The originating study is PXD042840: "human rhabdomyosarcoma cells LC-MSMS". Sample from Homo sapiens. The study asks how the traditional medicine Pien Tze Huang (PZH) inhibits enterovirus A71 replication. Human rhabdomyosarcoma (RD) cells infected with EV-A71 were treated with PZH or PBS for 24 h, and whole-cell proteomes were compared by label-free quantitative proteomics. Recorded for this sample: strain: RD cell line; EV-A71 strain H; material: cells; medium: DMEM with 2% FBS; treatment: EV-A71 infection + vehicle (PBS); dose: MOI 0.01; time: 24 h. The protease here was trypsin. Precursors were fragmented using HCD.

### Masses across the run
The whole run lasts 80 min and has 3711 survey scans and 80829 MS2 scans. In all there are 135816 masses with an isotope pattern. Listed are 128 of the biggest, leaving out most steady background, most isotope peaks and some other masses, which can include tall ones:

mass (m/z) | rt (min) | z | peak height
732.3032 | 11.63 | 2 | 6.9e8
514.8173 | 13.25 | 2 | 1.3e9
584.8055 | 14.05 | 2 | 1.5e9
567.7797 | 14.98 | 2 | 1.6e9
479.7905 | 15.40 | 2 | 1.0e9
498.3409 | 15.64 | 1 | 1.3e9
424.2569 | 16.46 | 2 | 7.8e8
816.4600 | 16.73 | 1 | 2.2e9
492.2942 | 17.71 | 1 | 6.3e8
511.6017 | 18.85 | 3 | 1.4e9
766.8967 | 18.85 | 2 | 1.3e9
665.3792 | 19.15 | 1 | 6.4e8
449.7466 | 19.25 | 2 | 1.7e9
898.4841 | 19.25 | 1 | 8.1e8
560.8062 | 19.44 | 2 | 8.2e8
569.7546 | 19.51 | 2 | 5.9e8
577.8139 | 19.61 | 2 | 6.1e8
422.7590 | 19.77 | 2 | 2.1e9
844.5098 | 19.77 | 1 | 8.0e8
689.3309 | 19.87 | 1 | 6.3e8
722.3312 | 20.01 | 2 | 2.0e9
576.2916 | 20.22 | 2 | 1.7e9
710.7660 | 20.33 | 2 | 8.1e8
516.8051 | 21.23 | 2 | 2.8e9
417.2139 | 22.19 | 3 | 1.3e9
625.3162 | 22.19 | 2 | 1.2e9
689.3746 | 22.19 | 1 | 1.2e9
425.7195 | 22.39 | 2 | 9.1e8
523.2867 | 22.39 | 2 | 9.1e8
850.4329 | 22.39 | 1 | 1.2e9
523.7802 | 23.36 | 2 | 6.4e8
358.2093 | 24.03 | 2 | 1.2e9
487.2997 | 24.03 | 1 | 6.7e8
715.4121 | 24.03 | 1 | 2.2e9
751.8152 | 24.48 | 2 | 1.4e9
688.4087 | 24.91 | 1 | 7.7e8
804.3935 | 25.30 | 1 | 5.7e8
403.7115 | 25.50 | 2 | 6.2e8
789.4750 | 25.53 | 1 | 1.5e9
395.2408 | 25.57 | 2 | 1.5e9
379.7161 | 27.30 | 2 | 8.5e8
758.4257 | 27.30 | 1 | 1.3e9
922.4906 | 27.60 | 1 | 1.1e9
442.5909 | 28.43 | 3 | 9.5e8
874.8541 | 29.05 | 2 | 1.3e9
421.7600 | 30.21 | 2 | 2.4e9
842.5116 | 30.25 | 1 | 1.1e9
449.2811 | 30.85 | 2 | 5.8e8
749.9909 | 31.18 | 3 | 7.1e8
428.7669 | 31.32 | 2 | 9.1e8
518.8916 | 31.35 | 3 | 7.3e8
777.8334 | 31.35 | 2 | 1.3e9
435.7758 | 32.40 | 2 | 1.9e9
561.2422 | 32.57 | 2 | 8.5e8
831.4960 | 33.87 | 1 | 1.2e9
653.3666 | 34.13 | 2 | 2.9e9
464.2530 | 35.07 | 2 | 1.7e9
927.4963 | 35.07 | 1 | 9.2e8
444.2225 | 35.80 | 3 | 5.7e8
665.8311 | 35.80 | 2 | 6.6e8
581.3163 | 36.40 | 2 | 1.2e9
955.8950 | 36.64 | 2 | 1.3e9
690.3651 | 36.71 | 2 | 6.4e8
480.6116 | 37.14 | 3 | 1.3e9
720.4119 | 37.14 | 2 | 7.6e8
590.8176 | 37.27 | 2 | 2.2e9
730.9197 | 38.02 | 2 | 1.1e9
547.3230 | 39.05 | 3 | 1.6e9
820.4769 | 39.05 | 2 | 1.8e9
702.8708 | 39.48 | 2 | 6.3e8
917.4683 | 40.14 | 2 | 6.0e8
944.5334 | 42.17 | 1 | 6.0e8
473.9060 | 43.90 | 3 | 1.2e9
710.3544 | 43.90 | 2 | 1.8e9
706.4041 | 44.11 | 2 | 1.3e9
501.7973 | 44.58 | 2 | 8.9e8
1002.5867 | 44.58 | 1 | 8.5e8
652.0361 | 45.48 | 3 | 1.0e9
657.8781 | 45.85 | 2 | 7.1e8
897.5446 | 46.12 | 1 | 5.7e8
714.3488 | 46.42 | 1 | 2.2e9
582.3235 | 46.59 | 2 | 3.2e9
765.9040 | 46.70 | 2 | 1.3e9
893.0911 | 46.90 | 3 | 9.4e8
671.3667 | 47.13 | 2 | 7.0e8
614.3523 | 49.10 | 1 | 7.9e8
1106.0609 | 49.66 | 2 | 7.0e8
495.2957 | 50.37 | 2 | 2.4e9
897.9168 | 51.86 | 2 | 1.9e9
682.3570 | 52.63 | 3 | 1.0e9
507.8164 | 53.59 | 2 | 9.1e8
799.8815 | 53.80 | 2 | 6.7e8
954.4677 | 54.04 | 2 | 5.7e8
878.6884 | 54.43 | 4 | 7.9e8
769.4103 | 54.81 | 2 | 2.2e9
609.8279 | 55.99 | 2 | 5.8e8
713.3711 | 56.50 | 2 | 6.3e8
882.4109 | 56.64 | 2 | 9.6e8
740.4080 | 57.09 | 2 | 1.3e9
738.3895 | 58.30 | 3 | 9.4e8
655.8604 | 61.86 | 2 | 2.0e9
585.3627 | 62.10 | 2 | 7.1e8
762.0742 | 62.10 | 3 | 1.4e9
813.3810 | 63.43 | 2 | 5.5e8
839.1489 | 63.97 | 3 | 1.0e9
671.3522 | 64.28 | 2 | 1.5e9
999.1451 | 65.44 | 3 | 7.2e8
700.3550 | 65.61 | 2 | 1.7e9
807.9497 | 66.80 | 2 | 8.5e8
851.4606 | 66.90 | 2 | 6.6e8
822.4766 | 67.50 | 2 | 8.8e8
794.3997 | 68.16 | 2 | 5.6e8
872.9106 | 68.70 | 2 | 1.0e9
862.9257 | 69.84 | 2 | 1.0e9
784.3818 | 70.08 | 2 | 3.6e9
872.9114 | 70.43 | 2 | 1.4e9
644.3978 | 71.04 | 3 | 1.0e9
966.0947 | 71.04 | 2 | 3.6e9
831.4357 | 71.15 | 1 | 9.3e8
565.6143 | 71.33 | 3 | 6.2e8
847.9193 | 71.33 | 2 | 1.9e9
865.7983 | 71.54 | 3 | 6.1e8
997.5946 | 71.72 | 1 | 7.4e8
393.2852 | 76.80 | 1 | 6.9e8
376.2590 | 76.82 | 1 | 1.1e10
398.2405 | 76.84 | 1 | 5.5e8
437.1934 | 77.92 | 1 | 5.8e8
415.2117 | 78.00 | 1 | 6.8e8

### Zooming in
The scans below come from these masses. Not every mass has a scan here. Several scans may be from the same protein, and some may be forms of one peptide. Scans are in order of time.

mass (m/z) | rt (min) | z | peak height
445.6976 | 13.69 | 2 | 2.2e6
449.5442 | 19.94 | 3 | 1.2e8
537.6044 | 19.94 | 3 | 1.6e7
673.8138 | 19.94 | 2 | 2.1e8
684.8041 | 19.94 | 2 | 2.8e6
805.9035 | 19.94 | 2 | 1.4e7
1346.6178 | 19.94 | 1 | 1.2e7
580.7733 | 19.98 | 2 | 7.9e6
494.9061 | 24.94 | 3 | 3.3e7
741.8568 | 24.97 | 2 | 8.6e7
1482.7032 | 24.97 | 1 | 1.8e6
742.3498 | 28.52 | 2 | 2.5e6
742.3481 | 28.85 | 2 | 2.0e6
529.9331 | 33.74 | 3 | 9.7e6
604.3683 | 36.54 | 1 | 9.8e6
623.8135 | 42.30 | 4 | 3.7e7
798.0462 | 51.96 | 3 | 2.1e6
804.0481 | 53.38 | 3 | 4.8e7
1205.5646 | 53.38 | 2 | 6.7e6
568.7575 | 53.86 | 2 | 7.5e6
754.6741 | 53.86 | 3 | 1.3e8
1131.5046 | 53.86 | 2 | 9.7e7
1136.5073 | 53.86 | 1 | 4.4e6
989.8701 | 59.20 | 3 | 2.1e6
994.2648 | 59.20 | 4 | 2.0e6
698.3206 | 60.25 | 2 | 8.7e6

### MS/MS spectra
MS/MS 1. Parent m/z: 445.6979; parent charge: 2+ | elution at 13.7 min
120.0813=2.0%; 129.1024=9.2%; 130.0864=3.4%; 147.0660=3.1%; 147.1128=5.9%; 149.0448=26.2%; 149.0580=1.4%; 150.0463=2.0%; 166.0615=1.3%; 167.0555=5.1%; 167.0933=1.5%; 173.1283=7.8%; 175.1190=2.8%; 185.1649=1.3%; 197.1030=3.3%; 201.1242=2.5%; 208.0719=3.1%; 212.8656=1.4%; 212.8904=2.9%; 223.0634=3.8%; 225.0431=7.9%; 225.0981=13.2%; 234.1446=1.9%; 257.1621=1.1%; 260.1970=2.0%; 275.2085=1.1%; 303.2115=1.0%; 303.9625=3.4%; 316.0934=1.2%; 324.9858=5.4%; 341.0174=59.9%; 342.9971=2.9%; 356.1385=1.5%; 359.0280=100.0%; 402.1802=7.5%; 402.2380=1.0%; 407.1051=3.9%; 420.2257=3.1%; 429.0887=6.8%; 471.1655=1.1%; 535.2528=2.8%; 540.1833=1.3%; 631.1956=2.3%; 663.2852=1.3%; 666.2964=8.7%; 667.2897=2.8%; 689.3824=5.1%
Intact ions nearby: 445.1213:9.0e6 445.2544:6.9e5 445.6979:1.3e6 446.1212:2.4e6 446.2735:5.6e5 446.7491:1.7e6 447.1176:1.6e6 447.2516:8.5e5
Fragment assignments: 147.11: y1 +K, 260.20: y2 +I, 420.23: y3 +C[Carbamidomethyl], 535.25: y4 +D, 666.30: y5 +M, 402.18: y6++ +H, 225.10: b2 +SH, 356.14: b3 +M, 471.17: b4 +D, 631.20: b5 +C[Carbamidomethyl], 129.10: y1-H2O, 130.09: y1-NH3, 197.10: a2
Shortlist:
* SHMDC[Carbamidomethyl]IK [high]
Protein: Serotransferrin (TF, Q29443, Bos taurus), a common contaminant

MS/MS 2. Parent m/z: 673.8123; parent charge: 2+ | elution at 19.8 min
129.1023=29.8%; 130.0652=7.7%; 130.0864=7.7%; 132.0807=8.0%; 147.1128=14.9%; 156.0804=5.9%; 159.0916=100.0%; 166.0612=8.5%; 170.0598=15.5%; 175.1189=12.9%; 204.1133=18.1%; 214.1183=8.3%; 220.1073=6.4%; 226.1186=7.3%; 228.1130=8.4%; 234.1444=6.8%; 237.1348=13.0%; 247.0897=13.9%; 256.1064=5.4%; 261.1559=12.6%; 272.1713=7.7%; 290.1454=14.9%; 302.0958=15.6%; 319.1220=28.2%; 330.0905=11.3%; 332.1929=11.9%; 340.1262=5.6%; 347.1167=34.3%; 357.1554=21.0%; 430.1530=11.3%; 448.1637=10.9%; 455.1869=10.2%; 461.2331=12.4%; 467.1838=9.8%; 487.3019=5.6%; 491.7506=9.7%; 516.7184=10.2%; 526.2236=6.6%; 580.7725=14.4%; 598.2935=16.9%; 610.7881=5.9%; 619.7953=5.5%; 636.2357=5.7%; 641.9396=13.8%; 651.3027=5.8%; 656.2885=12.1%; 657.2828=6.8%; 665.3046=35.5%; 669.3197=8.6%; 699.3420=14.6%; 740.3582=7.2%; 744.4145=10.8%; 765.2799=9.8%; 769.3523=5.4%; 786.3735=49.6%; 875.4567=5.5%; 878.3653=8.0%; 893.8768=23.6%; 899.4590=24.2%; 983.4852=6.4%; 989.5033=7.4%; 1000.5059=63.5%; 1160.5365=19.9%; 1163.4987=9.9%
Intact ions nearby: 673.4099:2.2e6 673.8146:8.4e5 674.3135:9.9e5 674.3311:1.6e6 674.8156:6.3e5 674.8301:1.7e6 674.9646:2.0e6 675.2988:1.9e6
Fragment assignments: 147.11: y1 +K, 261.16: y2 +N, 332.19: y3 +A, 461.23: y4 +E, 598.29: y5 +H, 699.34: y6 +T, 786.37: y7 +S, 899.46: y8 +I, 1000.51: y9 +T, 1160.54: y10 +C[Carbamidomethyl], 580.77: y10++, 347.12: b2 +WC[Carbamidomethyl], 448.16: b3 +T, 129.10: y1-H2O, 130.09: y1-NH3, 769.35: y7-NH3, 983.49: y9-NH3, 491.75: y9-H2O++, 430.15: b3-H2O, 319.12: a2, 665.30: prec-NH3++, 455.19: int. STHE, 159.09: Imm-W
Shortlist:
* WC[Carbamidomethyl]TISTHEANK [high]
Protein: Serotransferrin (TF, Q29443, Bos taurus), a common contaminant
Probable second peptide in the scan: ETQNMAWSKPR, charge 2, m/z 674.33; its peaks: 175.12: y1, 272.17: y2, 487.30: y4, 744.41: y6, 875.46: y7, 989.50: y8

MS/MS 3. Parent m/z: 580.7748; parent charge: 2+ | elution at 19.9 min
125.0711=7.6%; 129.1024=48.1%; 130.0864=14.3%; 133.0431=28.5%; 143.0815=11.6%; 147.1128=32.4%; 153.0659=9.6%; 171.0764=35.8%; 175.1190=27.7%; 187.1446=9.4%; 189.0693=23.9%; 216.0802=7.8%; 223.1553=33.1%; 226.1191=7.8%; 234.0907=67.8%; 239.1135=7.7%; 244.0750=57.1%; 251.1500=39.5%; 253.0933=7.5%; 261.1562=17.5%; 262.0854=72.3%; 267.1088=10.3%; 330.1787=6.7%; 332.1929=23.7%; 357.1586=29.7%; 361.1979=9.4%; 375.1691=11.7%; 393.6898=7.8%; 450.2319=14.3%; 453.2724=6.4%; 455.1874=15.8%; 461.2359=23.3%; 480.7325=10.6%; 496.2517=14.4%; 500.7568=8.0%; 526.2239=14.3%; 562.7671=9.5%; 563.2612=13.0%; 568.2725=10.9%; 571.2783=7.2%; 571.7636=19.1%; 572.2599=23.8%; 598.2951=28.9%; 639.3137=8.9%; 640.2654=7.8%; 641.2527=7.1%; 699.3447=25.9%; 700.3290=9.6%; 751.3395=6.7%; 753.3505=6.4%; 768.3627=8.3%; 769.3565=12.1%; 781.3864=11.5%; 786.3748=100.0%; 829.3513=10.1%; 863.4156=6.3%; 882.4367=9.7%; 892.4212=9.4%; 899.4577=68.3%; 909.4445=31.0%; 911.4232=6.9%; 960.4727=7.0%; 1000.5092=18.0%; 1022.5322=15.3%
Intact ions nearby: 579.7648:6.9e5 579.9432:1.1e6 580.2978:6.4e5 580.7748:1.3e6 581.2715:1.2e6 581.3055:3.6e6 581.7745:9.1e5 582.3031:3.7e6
Relative to scan 2, the neutral mass is about 186.08 Da lighter. The two peak together, so the shorter may have broken off the longer in the ion source. The peaks in common include that scan's y2, y3, y4, y5, y6, y7, y8 and y9. Shifted by that mass: scan 2's b3 to 262.09 (b2 here).
Fragment assignments: 147.11: y1 +K, 261.16: y2 +N, 332.19: y3 +A, 461.24: y4 +E, 598.30: y5 +H, 699.34: y6 +T, 786.37: y7 +S, 393.69: y7++, 899.46: y8 +I, 450.23: y8++, 1000.51: y9 +T, 500.76: y9++, 262.09: b2 +C[Carbamidomethyl]T, 375.17: b3 +I, 829.35: b7, 129.10: y1-H2O, 130.09: y1-NH3, 768.36: y7-H2O, 882.44: y8-NH3, 244.08: b2-H2O, 357.16: b3-H2O, 133.04: a1, 234.09: a2, 571.76: prec-H2O++, 572.26: prec-NH3++, 239.11: int. TH, 267.11: int. HE, 455.19: int. STHE
Shortlist:
* C[Carbamidomethyl]TISTHEANK [high]
Protein: Serotransferrin (TF, Q29443, Bos taurus), a common contaminant

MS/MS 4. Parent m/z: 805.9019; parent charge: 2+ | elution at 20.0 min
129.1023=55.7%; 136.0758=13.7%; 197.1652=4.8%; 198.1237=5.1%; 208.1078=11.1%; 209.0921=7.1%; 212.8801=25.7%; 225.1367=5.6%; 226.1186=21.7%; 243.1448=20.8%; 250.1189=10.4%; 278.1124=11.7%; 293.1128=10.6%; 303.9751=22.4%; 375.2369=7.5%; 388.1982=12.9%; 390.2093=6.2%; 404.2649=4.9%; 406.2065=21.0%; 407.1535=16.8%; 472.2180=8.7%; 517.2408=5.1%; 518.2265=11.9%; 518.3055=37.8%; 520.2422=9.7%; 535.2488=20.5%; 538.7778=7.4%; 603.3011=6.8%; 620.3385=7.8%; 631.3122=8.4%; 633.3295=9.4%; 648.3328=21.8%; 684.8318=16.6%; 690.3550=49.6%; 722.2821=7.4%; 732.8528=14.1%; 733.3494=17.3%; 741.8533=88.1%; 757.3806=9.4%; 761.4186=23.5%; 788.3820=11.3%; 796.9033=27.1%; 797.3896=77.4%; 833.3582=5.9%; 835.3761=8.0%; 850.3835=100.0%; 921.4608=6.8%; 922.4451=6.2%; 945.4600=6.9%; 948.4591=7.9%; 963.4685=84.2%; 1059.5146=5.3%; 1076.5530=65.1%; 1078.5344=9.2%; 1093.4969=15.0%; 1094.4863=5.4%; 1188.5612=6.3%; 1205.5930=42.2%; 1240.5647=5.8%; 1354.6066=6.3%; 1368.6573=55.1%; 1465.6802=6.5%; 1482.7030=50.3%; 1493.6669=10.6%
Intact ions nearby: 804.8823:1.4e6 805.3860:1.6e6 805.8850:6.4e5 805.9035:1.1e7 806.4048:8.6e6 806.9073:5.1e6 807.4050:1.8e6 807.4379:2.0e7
Fragment assignments: 404.26: y3 +TRK, 518.31: y4 +N, 633.33: y5 +D, 690.36: y6 +G, 850.38: y7 +C[Carbamidomethyl], 963.47: y8 +L, 1076.55: y9 +L, 538.78: y9++, 1205.59: y10 +E, 603.30: y10++, 1368.66: y11 +Y, 684.83: y11++, 1482.70: y12 +N, 741.85: y12++, 243.14: b2 +KN, 406.21: b3 +Y, 535.25: b4 +E, 648.33: b5 +L, 761.42: b6 +L, 921.46: b7 +C[Carbamidomethyl], 1093.50: b9 +GD, 732.85: b12++ +NTR, 129.10: y1-H2O, 833.36: y7-NH3, 945.46: y8-H2O, 1059.51: y9-NH3, 1188.56: y10-NH3, 1465.68: y12-NH3, 733.35: y12-NH3++, 225.14: b2-H2O, 226.12: b2-NH3, 388.20: b3-H2O, 517.24: b4-H2O, 518.23: b4-NH3, 631.31: b5-NH3, 620.34: a5, 796.90: prec-H2O++, 797.39: prec-NH3++, 250.12: int. NY-CO, 278.11: int. NY, 293.11: int. YE, 407.15: int. NYE, 520.24: int. NYEL, 136.08: Imm-Y
Shortlist:
* KNYELLC[Carbamidomethyl]GDNTRK [high]
Protein: Serotransferrin (TF, Q29443, Bos taurus), a common contaminant

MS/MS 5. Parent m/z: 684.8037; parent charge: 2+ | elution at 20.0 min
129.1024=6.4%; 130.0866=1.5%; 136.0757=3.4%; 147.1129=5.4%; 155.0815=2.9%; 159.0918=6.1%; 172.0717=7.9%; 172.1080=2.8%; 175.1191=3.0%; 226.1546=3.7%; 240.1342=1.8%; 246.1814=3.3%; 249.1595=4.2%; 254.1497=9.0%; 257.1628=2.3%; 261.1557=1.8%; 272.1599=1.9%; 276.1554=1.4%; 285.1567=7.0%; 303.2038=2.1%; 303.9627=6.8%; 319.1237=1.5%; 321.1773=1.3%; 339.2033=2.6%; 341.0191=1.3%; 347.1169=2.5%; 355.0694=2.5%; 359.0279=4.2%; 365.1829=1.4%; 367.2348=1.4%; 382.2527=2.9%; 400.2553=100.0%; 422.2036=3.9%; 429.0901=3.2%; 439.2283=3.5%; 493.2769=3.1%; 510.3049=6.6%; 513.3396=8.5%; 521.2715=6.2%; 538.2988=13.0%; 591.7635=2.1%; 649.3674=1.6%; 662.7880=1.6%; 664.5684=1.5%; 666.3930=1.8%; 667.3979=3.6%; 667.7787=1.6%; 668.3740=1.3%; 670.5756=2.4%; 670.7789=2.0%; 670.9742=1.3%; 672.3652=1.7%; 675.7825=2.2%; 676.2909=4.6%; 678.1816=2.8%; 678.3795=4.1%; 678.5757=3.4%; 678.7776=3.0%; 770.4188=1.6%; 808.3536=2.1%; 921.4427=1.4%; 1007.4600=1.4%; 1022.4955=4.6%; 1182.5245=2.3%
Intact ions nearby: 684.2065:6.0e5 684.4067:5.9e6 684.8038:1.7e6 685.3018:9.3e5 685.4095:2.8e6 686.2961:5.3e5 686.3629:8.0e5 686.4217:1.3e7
Fragment assignments: 147.11: y1 +K, 261.16: y2 +N, 808.35: y7, 921.44: y8 +I, 1022.50: y9 +T, 1182.52: y10 +C[Carbamidomethyl], 591.76: y10++, 347.12: b2 +WC[Carbamidomethyl], 129.10: y1-H2O, 130.09: y1-NH3, 319.12: a2, 676.29: prec-NH3++, 159.09: Imm-W
Shortlist:
* WC[Carbamidomethyl]TISTHEANK plus a sodium ion in place of a proton (+21.982 Da), site not determined [low]
Protein: Serotransferrin (TF, Q29443, Bos taurus), a common contaminant, if the peptide is right

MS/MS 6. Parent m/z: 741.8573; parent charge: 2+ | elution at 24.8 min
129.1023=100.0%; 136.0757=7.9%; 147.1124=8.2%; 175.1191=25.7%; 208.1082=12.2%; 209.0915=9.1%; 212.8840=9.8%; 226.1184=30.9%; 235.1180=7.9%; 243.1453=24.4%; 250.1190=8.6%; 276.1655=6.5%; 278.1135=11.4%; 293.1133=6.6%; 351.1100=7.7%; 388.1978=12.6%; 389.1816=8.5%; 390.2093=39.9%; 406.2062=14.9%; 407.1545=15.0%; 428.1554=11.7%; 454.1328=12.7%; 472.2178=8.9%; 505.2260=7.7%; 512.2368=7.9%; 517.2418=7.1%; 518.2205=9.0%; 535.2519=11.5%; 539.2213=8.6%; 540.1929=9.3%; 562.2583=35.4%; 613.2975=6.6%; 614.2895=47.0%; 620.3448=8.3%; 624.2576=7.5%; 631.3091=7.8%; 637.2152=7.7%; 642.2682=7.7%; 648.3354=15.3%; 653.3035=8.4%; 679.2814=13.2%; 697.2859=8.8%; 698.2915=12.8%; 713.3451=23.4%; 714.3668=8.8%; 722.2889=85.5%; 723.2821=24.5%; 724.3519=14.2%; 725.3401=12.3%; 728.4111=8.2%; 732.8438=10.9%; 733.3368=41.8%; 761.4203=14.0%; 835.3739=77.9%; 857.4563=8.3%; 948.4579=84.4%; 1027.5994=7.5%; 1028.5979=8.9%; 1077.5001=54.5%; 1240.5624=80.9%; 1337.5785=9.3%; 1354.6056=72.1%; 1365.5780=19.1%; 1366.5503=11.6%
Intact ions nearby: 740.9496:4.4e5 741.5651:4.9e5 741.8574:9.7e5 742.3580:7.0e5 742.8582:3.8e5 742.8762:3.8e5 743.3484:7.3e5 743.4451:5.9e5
Against scan 4, this peptide measures about 128.09 Da lighter. Recurring here: scan 4's b2, b3, b4, b5 and b6. Moved by the same mass: that scan's y4 to 390.21 (y3 here), y6 to 562.26 (y5 here), y7 to 722.29 (y6 here), y8 to 835.37 (y7 here), y9 to 948.46 (y8 here).
Fragment assignments: 175.12: y1 +R, 276.17: y2 +T, 390.21: y3 +N, 562.26: y5 +GD, 722.29: y6 +C[Carbamidomethyl], 835.37: y7 +L, 948.46: y8 +L, 1077.50: y9 +E, 1240.56: y10 +Y, 1354.61: y11 +N, 243.15: b2 +KN, 406.21: b3 +Y, 535.25: b4 +E, 648.34: b5 +L, 761.42: b6 +L, 1337.58: y11-NH3, 226.12: b2-NH3, 388.20: b3-H2O, 389.18: b3-NH3, 517.24: b4-H2O, 518.22: b4-NH3, 631.31: b5-NH3, 620.34: a5, 732.84: prec-H2O++, 733.34: prec-NH3++, 250.12: int. NY-CO, 278.11: int. NY, 293.11: int. YE, 407.15: int. NYE, 136.08: Imm-Y
Shortlist:
* KNYELLC[Carbamidomethyl]GDNTR [high]
Protein: Serotransferrin (TF, Q29443, Bos taurus), a common contaminant

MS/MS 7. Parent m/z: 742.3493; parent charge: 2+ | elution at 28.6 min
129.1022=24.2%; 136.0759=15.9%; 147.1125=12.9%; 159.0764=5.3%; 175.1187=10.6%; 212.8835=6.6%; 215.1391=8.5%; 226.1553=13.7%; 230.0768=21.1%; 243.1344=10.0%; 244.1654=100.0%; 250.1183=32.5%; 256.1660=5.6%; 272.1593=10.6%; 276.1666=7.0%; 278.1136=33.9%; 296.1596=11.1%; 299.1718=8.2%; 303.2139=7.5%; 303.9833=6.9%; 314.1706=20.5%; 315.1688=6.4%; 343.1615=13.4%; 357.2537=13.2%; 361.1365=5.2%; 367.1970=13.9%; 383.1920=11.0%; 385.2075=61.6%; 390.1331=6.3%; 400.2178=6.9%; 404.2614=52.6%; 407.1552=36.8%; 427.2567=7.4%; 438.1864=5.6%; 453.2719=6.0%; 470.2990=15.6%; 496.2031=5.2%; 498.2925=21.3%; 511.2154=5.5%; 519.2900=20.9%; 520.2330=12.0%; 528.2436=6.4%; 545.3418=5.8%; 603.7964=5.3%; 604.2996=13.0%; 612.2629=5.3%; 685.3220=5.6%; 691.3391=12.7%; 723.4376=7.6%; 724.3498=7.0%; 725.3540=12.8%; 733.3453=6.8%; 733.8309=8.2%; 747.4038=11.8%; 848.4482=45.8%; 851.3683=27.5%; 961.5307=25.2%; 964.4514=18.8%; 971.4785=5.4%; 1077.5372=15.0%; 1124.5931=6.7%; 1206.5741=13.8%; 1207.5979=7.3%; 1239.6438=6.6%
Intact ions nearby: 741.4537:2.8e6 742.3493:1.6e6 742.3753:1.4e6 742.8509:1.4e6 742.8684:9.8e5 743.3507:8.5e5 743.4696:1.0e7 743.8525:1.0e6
Fragment assignments: 147.11: y1 +K, 303.21: y2 +R, 404.26: y3 +T, 519.29: y4 +N[Deamidated], 691.34: y6 +GD, 851.37: y7 +C[Carbamidomethyl], 964.45: y8 +L, 1077.54: y9 +L, 1206.57: y10 +E, 603.80: y10++, 685.32: y11++ +Y, 278.11: b2 +NY, 407.16: b3 +E, 520.23: b4 +L, 129.10: y1-H2O, 390.13: b3-NH3, 250.12: a2, 733.35: prec-H2O++, 733.83: prec-NH3++, 136.08: Imm-Y
Shortlist:
* NYELLC[Carbamidomethyl]GDN[Deamidated]TRK [high]
Protein: Serotransferrin (TF, Q29443, Bos taurus), a common contaminant

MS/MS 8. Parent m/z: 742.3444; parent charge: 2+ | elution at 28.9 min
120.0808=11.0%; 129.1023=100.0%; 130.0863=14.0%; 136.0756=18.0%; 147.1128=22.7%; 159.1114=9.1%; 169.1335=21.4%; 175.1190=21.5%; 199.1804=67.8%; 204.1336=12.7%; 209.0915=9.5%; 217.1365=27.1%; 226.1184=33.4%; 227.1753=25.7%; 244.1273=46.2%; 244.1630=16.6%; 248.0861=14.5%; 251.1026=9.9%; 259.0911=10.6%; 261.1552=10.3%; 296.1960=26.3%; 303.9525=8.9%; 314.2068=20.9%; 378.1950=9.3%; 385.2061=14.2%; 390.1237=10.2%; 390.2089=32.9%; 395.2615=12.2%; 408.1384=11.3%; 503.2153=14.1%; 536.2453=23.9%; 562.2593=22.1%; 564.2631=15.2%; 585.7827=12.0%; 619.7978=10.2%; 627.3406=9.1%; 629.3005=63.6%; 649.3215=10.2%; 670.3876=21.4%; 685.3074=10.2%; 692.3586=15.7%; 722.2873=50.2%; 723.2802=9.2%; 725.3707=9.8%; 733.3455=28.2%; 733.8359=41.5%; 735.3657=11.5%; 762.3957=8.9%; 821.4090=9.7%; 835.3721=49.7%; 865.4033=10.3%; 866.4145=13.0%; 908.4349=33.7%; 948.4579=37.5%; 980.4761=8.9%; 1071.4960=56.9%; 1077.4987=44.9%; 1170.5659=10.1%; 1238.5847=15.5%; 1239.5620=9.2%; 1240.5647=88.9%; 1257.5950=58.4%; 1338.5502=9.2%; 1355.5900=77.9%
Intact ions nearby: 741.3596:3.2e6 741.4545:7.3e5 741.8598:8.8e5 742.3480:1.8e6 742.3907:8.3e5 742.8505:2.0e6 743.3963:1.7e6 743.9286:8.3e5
Relative to scan 6, the neutral mass is about 0.97 Da heavier. Recurring here: scan 6's y1, y3, y5, y6, y7, y8, y9 and y10. Moved by the same mass: scan 6's b2 to 244.13, b5 to 649.32, b6 to 762.40, y11 to 1355.59.
Fragment assignments: 175.12: y1 +R, 390.21: y3 +NT, 562.26: y5 +GD, 722.29: y6 +C[Carbamidomethyl], 835.37: y7 +L, 948.46: y8 +L, 1077.50: y9 +E, 1240.56: y10 +Y, 1355.59: y11 +N[Deamidated], 244.13: b2 +KN[Deamidated], 649.32: b5 +YEL, 762.40: b6 +L, 1338.55: y11-NH3, 226.12: b2-H2O, 733.35: prec-H2O++, 733.84: prec-NH3++, 199.18: int. LL-CO, 227.18: int. LL, 408.14: int. N[Deamidated]YE, 136.08: Imm-Y
Shortlist:
* KN[Deamidated]YELLC[Carbamidomethyl]GDNTR [high]
Protein: Serotransferrin (TF, Q29443, Bos taurus), a common contaminant

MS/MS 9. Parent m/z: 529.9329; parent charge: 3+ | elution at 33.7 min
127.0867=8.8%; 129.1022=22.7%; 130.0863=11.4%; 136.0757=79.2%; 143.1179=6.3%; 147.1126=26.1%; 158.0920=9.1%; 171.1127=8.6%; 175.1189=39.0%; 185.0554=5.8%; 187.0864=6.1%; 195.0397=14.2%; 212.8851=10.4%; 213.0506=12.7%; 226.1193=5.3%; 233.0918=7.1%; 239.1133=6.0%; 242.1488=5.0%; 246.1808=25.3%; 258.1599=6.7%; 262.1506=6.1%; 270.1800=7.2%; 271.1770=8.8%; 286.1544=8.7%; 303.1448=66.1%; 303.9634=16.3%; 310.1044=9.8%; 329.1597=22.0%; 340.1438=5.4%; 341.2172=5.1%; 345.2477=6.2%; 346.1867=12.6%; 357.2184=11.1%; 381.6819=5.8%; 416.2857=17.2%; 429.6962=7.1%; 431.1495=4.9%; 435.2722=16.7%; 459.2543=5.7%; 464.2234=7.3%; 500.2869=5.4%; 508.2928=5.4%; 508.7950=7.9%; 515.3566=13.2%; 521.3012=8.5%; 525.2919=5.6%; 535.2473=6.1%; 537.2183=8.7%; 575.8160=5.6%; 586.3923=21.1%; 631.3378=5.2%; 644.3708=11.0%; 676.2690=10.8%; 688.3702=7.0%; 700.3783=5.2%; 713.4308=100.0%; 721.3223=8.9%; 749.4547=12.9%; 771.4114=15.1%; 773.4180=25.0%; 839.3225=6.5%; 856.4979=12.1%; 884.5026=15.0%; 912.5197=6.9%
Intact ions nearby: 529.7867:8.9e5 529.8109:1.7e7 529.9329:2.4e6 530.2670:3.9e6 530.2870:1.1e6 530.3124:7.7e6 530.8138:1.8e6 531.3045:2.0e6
Fragment assignments: 147.11: y1 +K, 246.18: y2 +V, 345.25: y3 +V, 416.29: y4 +A, 515.36: y5 +V, 586.39: y6 +A, 749.45: y7 +Y, 912.52: y8 +Y, 525.29: y9++ +H, 575.82: y10++ +T, 688.37: y12++ +PQ, 213.05: b2 +DN[Ammonia-loss], 310.10: b3 +P, 676.27: b6 +QTH, 839.32: b7 +Y, 537.22: b9++ +YA, 129.10: y1-H2O, 130.09: y1-NH3, 631.34: y11-NH3++, 195.04: b2-H2O, 185.06: a2, 242.15: int. AVA, 270.18: int. VAV, 341.22: int. AVAV, 464.22: int. PQTH, 136.08: Imm-Y
Shortlist:
* DN[Ammonia-loss]PQTHYYAVAVVK [medium]
Protein: Serotransferrin (TF, Q29443, Bos taurus), a common contaminant, if the peptide is right

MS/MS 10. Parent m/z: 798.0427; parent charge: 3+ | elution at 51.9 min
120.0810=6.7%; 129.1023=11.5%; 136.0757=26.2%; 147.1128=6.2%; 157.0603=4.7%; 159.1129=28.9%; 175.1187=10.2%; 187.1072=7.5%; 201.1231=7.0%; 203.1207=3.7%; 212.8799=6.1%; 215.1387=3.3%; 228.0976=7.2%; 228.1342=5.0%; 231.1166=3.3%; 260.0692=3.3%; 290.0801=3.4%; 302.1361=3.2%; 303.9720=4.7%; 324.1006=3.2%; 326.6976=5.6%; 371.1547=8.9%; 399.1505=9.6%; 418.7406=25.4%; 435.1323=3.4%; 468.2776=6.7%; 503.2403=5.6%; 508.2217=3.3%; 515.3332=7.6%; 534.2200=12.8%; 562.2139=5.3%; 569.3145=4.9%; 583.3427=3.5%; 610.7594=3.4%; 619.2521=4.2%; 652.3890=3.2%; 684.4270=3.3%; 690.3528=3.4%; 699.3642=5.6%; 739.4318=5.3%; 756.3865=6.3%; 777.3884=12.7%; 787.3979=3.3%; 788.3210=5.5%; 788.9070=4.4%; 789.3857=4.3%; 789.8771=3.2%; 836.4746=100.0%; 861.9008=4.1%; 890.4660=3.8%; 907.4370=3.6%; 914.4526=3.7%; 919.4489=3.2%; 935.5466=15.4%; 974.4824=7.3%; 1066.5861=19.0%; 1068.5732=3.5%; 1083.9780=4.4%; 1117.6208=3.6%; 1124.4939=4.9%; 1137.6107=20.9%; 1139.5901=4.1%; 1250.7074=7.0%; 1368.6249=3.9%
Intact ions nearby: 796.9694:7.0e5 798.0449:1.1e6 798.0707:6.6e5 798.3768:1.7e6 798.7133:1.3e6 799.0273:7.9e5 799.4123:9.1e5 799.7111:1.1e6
Fragment assignments: 175.12: y1 +R, 515.33: y5, 652.39: y6 +H, 326.70: y6++, 739.43: y7 +S, 836.47: y8 +P, 418.74: y8++, 935.55: y9 +V, 468.28: y9++, 1066.59: y10 +M, 1137.61: y11 +A, 569.31: y11++, 1250.71: y12 +L, 787.40: y14++ +C[Carbamidomethyl]Y, 187.11: b2 +SV, 302.14: b3 +D, 399.15: b4 +D[Dehydrated], 562.21: b5 +Y, 907.44: y16-NH3++, 159.11: a2, 371.15: a4, 534.22: a5, 203.12: int. MV-CO, 231.12: int. MV, 290.08: int. EC[Carbamidomethyl], 324.10: int. C[Carbamidomethyl]Y, 508.22: int. C[Carbamidomethyl]YLA, 136.08: Imm-Y
Shortlist:
* SVDD[Dehydrated]YQEC[Carbamidomethyl]YLAMVPSHAVVAR [medium]
* SVDDYQE[Dehydrated]C[Carbamidomethyl]YLAMVPSHAVVAR [very low]
* SVD[Dehydrated]DYQEC[Carbamidomethyl]YLAMVPSHAVVAR [very low]
Protein: Serotransferrin (TF, Q29443, Bos taurus), a common contaminant

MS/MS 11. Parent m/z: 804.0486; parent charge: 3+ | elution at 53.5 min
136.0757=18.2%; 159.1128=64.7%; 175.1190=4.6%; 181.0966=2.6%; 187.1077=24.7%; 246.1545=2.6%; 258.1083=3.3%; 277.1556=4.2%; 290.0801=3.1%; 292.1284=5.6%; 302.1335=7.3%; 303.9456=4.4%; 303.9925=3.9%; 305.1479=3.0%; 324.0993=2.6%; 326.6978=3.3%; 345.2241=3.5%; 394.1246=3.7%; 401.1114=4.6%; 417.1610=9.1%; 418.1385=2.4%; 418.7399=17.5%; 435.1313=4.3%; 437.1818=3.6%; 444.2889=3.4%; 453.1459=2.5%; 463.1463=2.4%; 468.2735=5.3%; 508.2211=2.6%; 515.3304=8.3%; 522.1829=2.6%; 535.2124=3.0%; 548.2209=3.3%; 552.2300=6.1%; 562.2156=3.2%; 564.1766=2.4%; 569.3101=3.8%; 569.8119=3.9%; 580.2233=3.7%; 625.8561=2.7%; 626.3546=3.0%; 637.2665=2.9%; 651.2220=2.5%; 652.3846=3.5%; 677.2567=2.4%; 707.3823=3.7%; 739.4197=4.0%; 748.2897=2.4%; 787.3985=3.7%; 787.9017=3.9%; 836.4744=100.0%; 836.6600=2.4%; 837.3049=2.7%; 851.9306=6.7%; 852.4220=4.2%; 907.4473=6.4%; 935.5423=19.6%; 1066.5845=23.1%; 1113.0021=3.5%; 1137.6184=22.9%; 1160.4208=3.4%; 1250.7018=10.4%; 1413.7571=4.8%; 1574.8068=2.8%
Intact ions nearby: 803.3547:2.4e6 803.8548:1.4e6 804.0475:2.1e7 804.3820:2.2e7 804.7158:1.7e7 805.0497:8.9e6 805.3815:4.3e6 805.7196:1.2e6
Fragment assignments: 175.12: y1 +R, 246.15: y2 +A, 345.22: y3 +V, 444.29: y4 +V, 515.33: y5 +A, 652.38: y6 +H, 326.70: y6++, 739.42: y7 +S, 836.47: y8 +P, 418.74: y8++, 935.54: y9 +V, 468.27: y9++, 1066.58: y10 +M, 1137.62: y11 +A, 569.31: y11++, 1250.70: y12 +L, 625.86: y12++, 1413.76: y13 +Y, 707.38: y13++, 787.40: y14++ +C[Carbamidomethyl], 851.93: y15++ +E, 187.11: b2 +SV, 302.13: b3 +D, 417.16: b4 +D, 580.22: b5 +Y, 1160.42: b9, 907.45: y16-NH3++, 562.22: b5-H2O, 159.11: a2, 552.23: a5, 258.11: int. QE, 277.16: int. YL, 290.08: int. EC[Carbamidomethyl], 292.13: int. YQ, 324.10: int. C[Carbamidomethyl]Y, 394.12: int. DDY, 418.14: int. QEC[Carbamidomethyl], 435.13: int. EC[Carbamidomethyl]Y-H2O, 437.18: int. C[Carbamidomethyl]YL, 453.15: int. EC[Carbamidomethyl]Y, 508.22: int. C[Carbamidomethyl]YLA, 522.18: int. DDYQ, 136.08: Imm-Y, 569.81: y11++ 13C, 626.35: y12++ 13C, 787.90: y14++ 13C
Shortlist:
* SVDDYQEC[Carbamidomethyl]YLAMVPSHAVVAR [high]
Protein: Serotransferrin (TF, Q29443, Bos taurus), a common contaminant

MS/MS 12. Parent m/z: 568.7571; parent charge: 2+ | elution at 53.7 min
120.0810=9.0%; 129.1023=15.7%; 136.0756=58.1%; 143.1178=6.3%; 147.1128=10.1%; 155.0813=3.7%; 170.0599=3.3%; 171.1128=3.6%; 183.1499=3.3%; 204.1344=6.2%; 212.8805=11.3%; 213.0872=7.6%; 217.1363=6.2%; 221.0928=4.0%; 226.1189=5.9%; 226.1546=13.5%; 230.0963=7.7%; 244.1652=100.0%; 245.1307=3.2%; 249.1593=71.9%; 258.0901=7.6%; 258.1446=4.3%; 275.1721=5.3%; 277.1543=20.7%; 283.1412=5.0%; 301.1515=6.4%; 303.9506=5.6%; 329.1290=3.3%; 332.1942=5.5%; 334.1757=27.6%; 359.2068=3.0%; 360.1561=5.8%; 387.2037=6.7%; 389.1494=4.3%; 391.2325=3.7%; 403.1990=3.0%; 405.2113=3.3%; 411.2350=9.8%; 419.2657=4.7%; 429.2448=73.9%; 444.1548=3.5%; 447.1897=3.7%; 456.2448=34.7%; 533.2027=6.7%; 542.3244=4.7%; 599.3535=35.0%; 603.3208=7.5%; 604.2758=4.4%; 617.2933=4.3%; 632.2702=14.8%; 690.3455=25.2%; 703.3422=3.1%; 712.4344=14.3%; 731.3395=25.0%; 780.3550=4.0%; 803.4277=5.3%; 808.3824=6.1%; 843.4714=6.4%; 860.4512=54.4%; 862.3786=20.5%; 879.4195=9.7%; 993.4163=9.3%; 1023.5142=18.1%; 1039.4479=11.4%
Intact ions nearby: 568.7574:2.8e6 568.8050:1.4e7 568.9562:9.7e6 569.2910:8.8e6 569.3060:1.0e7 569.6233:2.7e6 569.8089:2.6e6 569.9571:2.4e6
Fragment assignments: 147.11: y1 +K, 244.17: y2 +P, 391.23: y3 +F, 808.38: y7, 879.42: y8 +A, 1039.45: y9 +C[Carbamidomethyl], 258.09: b2 +PC[Carbamidomethyl], 329.13: b3 +A, 444.15: b4 +D, 129.10: y1-H2O, 226.15: y2-H2O, 230.10: a2, 120.08: Imm-F
Shortlist:
* PC[Carbamidomethyl]ADQSSFPK [high]
Protein: Serotransferrin (TF, Q29443, Bos taurus), a common contaminant

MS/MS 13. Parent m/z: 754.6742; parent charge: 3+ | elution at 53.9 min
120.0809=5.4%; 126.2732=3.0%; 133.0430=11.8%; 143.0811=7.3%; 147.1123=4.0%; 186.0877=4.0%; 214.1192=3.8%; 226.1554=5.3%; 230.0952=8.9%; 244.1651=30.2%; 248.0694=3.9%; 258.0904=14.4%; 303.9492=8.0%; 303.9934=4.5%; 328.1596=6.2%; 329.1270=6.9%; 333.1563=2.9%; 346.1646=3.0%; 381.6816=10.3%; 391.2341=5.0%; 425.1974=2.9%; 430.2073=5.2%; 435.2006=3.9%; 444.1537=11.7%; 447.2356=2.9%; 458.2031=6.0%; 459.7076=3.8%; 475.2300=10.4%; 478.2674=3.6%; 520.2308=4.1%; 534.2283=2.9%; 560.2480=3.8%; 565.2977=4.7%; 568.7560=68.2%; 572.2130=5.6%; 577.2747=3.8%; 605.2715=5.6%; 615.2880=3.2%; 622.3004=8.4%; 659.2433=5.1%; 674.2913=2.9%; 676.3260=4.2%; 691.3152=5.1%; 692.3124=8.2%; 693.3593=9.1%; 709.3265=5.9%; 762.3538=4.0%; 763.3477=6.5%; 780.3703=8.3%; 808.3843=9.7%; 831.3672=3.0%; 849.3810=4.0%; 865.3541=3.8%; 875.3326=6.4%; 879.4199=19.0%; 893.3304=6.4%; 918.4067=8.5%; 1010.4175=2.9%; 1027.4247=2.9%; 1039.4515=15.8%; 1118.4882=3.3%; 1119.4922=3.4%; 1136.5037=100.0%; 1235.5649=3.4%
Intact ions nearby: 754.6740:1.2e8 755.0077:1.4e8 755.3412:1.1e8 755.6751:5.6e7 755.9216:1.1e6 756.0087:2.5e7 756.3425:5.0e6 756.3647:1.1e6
Relative to scan 12, this peptide measures about 1125.50 Da heavier. The two peak together, so the shorter may have broken off the longer in the ion source. Shared peaks include scan 12's y1, y2, y3, y7, y8 and y9.
Fragment assignments: 147.11: y1 +K, 244.17: y2 +P, 391.23: y3 +F, 478.27: y4 +S, 565.30: y5 +S, 693.36: y6 +Q, 808.38: y7 +D, 879.42: y8 +A, 1039.45: y9 +C[Carbamidomethyl], 520.23: y9++, 1136.50: y10 +P, 568.76: y10++, 1235.56: y11 +V, 143.08: b2 +AA, 214.12: b3 +A, 328.16: b4 +N, 475.23: b5 +F, 622.30: b6 +F, 709.33: b7 +S, 780.37: b8 +A, 1027.42: b10 +SC[Carbamidomethyl], 226.16: y2-H2O, 676.33: y6-NH3, 1118.49: y10-H2O, 1119.49: y10-NH3, 560.25: y10-NH3++, 458.20: b5-NH3, 605.27: b6-NH3, 691.32: b7-H2O, 692.31: b7-NH3, 762.35: b8-H2O, 763.35: b8-NH3, 849.38: b9-H2O, 1010.42: b10-NH3, 447.24: a5, 186.09: int. AN, 230.10: int. PC[Carbamidomethyl]-CO, 248.07: int. SC[Carbamidomethyl], 258.09: int. PC[Carbamidomethyl], 329.13: int. PC[Carbamidomethyl]A, 333.16: int. ANF, 444.15: int. PC[Carbamidomethyl]AD, 572.21: int. PC[Carbamidomethyl]ADQ, 659.24: int. PC[Carbamidomethyl]ADQS, 120.08: Imm-F, 133.04: Imm-C(cam)
Shortlist:
* AAANFFSASC[Carbamidomethyl]VPC[Carbamidomethyl]ADQSSFPK [high]
Protein: Serotransferrin (TF, Q29443, Bos taurus), a common contaminant

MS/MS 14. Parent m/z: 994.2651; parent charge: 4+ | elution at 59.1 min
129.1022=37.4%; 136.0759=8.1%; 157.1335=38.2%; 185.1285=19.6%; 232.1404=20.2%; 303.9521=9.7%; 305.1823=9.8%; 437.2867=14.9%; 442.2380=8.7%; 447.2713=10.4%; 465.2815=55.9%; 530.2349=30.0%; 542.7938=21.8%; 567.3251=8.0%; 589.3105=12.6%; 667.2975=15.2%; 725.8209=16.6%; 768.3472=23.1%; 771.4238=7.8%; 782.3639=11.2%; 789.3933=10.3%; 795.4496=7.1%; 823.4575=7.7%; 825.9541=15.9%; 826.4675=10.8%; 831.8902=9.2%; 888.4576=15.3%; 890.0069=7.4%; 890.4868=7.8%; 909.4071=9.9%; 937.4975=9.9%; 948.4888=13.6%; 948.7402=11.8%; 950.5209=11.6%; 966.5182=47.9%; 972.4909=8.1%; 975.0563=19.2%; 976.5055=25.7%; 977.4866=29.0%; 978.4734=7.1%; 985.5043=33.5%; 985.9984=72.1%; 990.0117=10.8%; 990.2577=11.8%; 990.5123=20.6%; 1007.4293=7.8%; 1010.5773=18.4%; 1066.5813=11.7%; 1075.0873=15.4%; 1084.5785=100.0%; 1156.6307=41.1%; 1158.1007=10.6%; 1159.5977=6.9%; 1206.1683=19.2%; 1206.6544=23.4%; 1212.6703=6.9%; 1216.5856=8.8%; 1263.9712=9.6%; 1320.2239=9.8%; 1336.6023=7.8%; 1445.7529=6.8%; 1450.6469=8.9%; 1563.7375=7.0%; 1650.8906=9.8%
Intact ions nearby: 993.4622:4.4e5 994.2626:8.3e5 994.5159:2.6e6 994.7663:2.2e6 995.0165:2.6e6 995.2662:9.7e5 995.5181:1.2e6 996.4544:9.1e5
Fragment assignments: 305.18: y3 +GTK, 442.24: y4 +H, 589.31: y5 +F, 789.39: y7 +AE, 888.46: y8 +V, 1084.58: y10 +PV, 542.79: y10++, 1212.67: y11 +K, 1650.89: y15, 825.95: y15++, 890.01: y16++ +K, 975.06: y18++ +GL, 1010.58: y19++ +A, 1075.09: y20++ +E, 1156.63: y21++ +Y, 771.42: y21+++, 1206.17: y22++ +V, 1263.97: y36+++, 976.51: y37++++ +I, 185.13: b2 +AI, 1007.43: b10, 1336.60: b13 +TLD, 1450.65: b15 +GG, 1563.74: b16 +L, 1445.75: b28++, 129.10: y1-H2O, 1066.58: y10-H2O, 157.13: a2, 990.01: prec-NH3++++, 567.33: int. PNNLK, 136.08: Imm-Y, 990.26: prec-NH3++++ 13C, 990.51: prec-NH3++++ 13C2
Shortlist:
* AISNNEADAVTLDGGLVYEAGLKPNNLKPVVAEFHGTK with a sodium ion in place of a proton (+21.982 Da) (unlocalised) [low]
Protein: Serotransferrin (TF, Q29443, Bos taurus), a common contaminant, if the peptide is right

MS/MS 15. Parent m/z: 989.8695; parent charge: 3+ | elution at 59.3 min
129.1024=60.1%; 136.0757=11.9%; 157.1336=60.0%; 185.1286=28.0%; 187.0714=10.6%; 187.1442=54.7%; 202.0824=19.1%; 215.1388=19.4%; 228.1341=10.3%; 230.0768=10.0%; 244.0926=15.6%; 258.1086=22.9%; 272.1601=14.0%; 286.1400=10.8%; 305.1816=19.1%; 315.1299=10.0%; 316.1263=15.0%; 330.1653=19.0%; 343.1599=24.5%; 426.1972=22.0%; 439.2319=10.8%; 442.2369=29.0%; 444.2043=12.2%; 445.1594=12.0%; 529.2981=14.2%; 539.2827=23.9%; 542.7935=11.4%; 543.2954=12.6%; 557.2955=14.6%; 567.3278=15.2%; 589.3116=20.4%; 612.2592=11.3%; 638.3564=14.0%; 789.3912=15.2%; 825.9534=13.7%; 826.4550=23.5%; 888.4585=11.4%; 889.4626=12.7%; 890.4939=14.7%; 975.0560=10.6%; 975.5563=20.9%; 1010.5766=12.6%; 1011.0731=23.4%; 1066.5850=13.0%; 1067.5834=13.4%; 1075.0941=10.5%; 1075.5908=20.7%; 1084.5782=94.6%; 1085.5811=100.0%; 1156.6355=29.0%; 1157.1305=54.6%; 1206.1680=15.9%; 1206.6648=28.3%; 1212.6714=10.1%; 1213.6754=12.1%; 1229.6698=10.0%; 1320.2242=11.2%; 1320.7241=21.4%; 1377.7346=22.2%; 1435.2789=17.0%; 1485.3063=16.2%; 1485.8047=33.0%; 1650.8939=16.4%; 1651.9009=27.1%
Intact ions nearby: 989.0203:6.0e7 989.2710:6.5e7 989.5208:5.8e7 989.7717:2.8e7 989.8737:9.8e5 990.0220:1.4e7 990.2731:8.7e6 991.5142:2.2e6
Fragment assignments: 305.18: y3 +GTK, 442.24: y4 +H, 589.31: y5 +F, 789.39: y7 +AE, 888.46: y8 +V, 1084.58: y10 +PV, 542.79: y10++, 1212.67: y11 +K, 1650.89: y15, 825.95: y15++, 975.06: y18++ +GLK, 1010.58: y19++ +A, 1075.09: y20++ +E, 1156.64: y21++ +Y, 1206.17: y22++ +V, 215.14: b2 +TL, 330.17: b3 +D, 444.20: b5 +GG, 557.30: b6 +L, 129.10: y1-H2O, 1066.59: y10-H2O, 426.20: b5-H2O, 539.28: b6-H2O, 638.36: b7-H2O, 187.14: a2, 529.30: a6, 228.13: int. GGL, 230.08: int. DGG, 258.11: int. EAG, 286.14: int. LDG, 343.16: int. LDGG, 439.23: int. PNNL, 567.33: int. PNNLK, 136.08: Imm-Y, 543.30: y10++ 13C, 826.46: y15++ 13C, 889.46: y8 13C, 975.56: y18++ 13C, 1011.07: y19++ 13C, 1067.58: y10-H2O 13C, 1075.59: y20++ 13C, 1085.58: y10 13C, 1157.13: y21++ 13C, 1206.66: y22++ 13C, 1213.68: y11 13C, 1651.90: y15 13C
Shortlist:
* TLDGGLVYEAGLKPNNLKPVVAEFHGTK [high]
Protein: Serotransferrin (TF, Q29443, Bos taurus), a common contaminant

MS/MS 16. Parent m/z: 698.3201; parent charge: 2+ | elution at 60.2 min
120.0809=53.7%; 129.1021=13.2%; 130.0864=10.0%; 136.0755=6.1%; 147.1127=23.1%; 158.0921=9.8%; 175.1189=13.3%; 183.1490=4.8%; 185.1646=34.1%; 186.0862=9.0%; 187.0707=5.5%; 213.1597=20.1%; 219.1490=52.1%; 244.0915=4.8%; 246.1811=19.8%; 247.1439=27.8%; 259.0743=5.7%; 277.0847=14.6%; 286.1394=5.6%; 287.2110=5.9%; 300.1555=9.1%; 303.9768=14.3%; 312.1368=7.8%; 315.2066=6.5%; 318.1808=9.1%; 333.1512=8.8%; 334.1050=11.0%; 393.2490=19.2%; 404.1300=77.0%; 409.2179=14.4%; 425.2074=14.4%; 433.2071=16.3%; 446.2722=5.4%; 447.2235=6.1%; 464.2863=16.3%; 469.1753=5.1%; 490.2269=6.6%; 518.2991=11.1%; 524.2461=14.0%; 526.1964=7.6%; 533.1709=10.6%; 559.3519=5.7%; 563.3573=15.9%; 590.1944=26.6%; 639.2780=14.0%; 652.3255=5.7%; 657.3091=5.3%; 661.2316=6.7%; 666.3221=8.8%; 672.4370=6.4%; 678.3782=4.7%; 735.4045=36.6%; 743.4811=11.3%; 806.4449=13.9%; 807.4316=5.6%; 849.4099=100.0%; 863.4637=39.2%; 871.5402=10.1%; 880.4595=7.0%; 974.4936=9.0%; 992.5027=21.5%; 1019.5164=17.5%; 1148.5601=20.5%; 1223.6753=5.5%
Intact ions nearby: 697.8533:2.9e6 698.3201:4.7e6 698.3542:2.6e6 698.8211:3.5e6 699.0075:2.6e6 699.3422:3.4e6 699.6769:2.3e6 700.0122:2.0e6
Fragment assignments: 147.11: y1 +K, 246.18: y2 +V, 393.25: y3 +F, 464.29: y4 +A, 563.36: y5 +V, 678.38: y6 +D, 735.40: y7 +G, 806.44: y8 +A, 863.46: y9 +G, 992.50: y10 +E, 404.13: b3 +C[Pyro-carbamidomethyl]LM[Oxidation], 533.17: b4 +E, 590.19: b5 +G, 661.23: b6 +A, 129.10: y1-H2O, 130.09: y1-NH3, 446.27: y4-H2O, 974.49: y10-H2O, 469.18: b4-CH4SO, 526.20: b5-CH4SO, 666.32: prec-CH4SO++, 186.09: int. GAG, 244.09: int. AGD, 286.14: int. DVA, 318.18: int. VAF, 334.11: int. M[Oxidation]EG, 433.21: int. DVAF, 120.08: Imm-F
Shortlist:
* C[Pyro-carbamidomethyl]LM[Oxidation]EGAGDVAFVK [medium]
Protein: Serotransferrin (TF, Q29443, Bos taurus), a common contaminant, if the peptide is right

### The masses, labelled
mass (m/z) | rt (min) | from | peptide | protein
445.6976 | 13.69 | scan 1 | SHMDC[Carbamidomethyl]IK | TF of Bos taurus, a contaminant
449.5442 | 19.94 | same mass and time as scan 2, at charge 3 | WC[Carbamidomethyl]TISTHEANK | TF of Bos taurus, a contaminant
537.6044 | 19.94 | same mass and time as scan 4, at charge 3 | KNYELLC[Carbamidomethyl]GDNTRK | TF of Bos taurus, a contaminant
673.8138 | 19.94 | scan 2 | WC[Carbamidomethyl]TISTHEANK | TF of Bos taurus, a contaminant
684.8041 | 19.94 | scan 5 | WC[Carbamidomethyl]TISTHEANK with a sodium ion in place of a proton (+21.982 Da); the site is not settled (only a guess) | TF of Bos taurus, a contaminant, if the peptide is right
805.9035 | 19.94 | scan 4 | KNYELLC[Carbamidomethyl]GDNTRK | TF of Bos taurus, a contaminant
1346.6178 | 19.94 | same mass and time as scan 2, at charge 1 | WC[Carbamidomethyl]TISTHEANK | TF of Bos taurus, a contaminant
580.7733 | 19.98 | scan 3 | C[Carbamidomethyl]TISTHEANK | TF of Bos taurus, a contaminant
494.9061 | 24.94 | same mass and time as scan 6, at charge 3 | KNYELLC[Carbamidomethyl]GDNTR | TF of Bos taurus, a contaminant
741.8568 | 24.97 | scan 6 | KNYELLC[Carbamidomethyl]GDNTR | TF of Bos taurus, a contaminant
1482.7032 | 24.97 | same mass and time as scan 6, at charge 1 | KNYELLC[Carbamidomethyl]GDNTR | TF of Bos taurus, a contaminant
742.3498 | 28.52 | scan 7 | NYELLC[Carbamidomethyl]GDN[Deamidated]TRK | TF of Bos taurus, a contaminant
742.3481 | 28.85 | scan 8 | KN[Deamidated]YELLC[Carbamidomethyl]GDNTR | TF of Bos taurus, a contaminant
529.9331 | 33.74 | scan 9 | DN[Ammonia-loss]PQTHYYAVAVVK (uncertain) | TF of Bos taurus, a contaminant, if the peptide is right
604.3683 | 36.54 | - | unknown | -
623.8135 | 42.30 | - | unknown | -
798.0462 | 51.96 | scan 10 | SVDD[Dehydrated]YQEC[Carbamidomethyl]YLAMVPSHAVVAR (site uncertain) | TF of Bos taurus, a contaminant
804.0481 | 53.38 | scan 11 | SVDDYQEC[Carbamidomethyl]YLAMVPSHAVVAR | TF of Bos taurus, a contaminant
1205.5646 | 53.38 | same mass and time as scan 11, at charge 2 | SVDDYQEC[Carbamidomethyl]YLAMVPSHAVVAR | TF of Bos taurus, a contaminant
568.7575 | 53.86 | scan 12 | PC[Carbamidomethyl]ADQSSFPK | TF of Bos taurus, a contaminant
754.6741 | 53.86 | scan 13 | AAANFFSASC[Carbamidomethyl]VPC[Carbamidomethyl]ADQSSFPK | TF of Bos taurus, a contaminant
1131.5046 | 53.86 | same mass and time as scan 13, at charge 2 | AAANFFSASC[Carbamidomethyl]VPC[Carbamidomethyl]ADQSSFPK | TF of Bos taurus, a contaminant
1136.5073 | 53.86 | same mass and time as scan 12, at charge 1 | PC[Carbamidomethyl]ADQSSFPK | TF of Bos taurus, a contaminant
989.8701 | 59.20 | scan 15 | TLDGGLVYEAGLKPNNLKPVVAEFHGTK | TF of Bos taurus, a contaminant
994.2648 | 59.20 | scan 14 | AISNNEADAVTLDGGLVYEAGLKPNNLKPVVAEFHGTK + a sodium ion in place of a proton (+21.982 Da) (site open) (only a guess) | TF of Bos taurus, a contaminant, if the peptide is right
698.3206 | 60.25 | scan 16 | C[Pyro-carbamidomethyl]LM[Oxidation]EGAGDVAFVK (uncertain) | TF of Bos taurus, a contaminant, if the peptide is right

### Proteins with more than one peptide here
- Scans 1, 2, 3, 4, 6, 7, 8, 10, 11, 12, 13 and 15: 10 peptides of Serotransferrin (TF, Q29443, Bos taurus), a common contaminant. These scans cover residues 27-37, 62-68, 79-106, 167-187 and 244-277 of its 704 residues. Scans 5, 9, 14 and 16 may belong here too.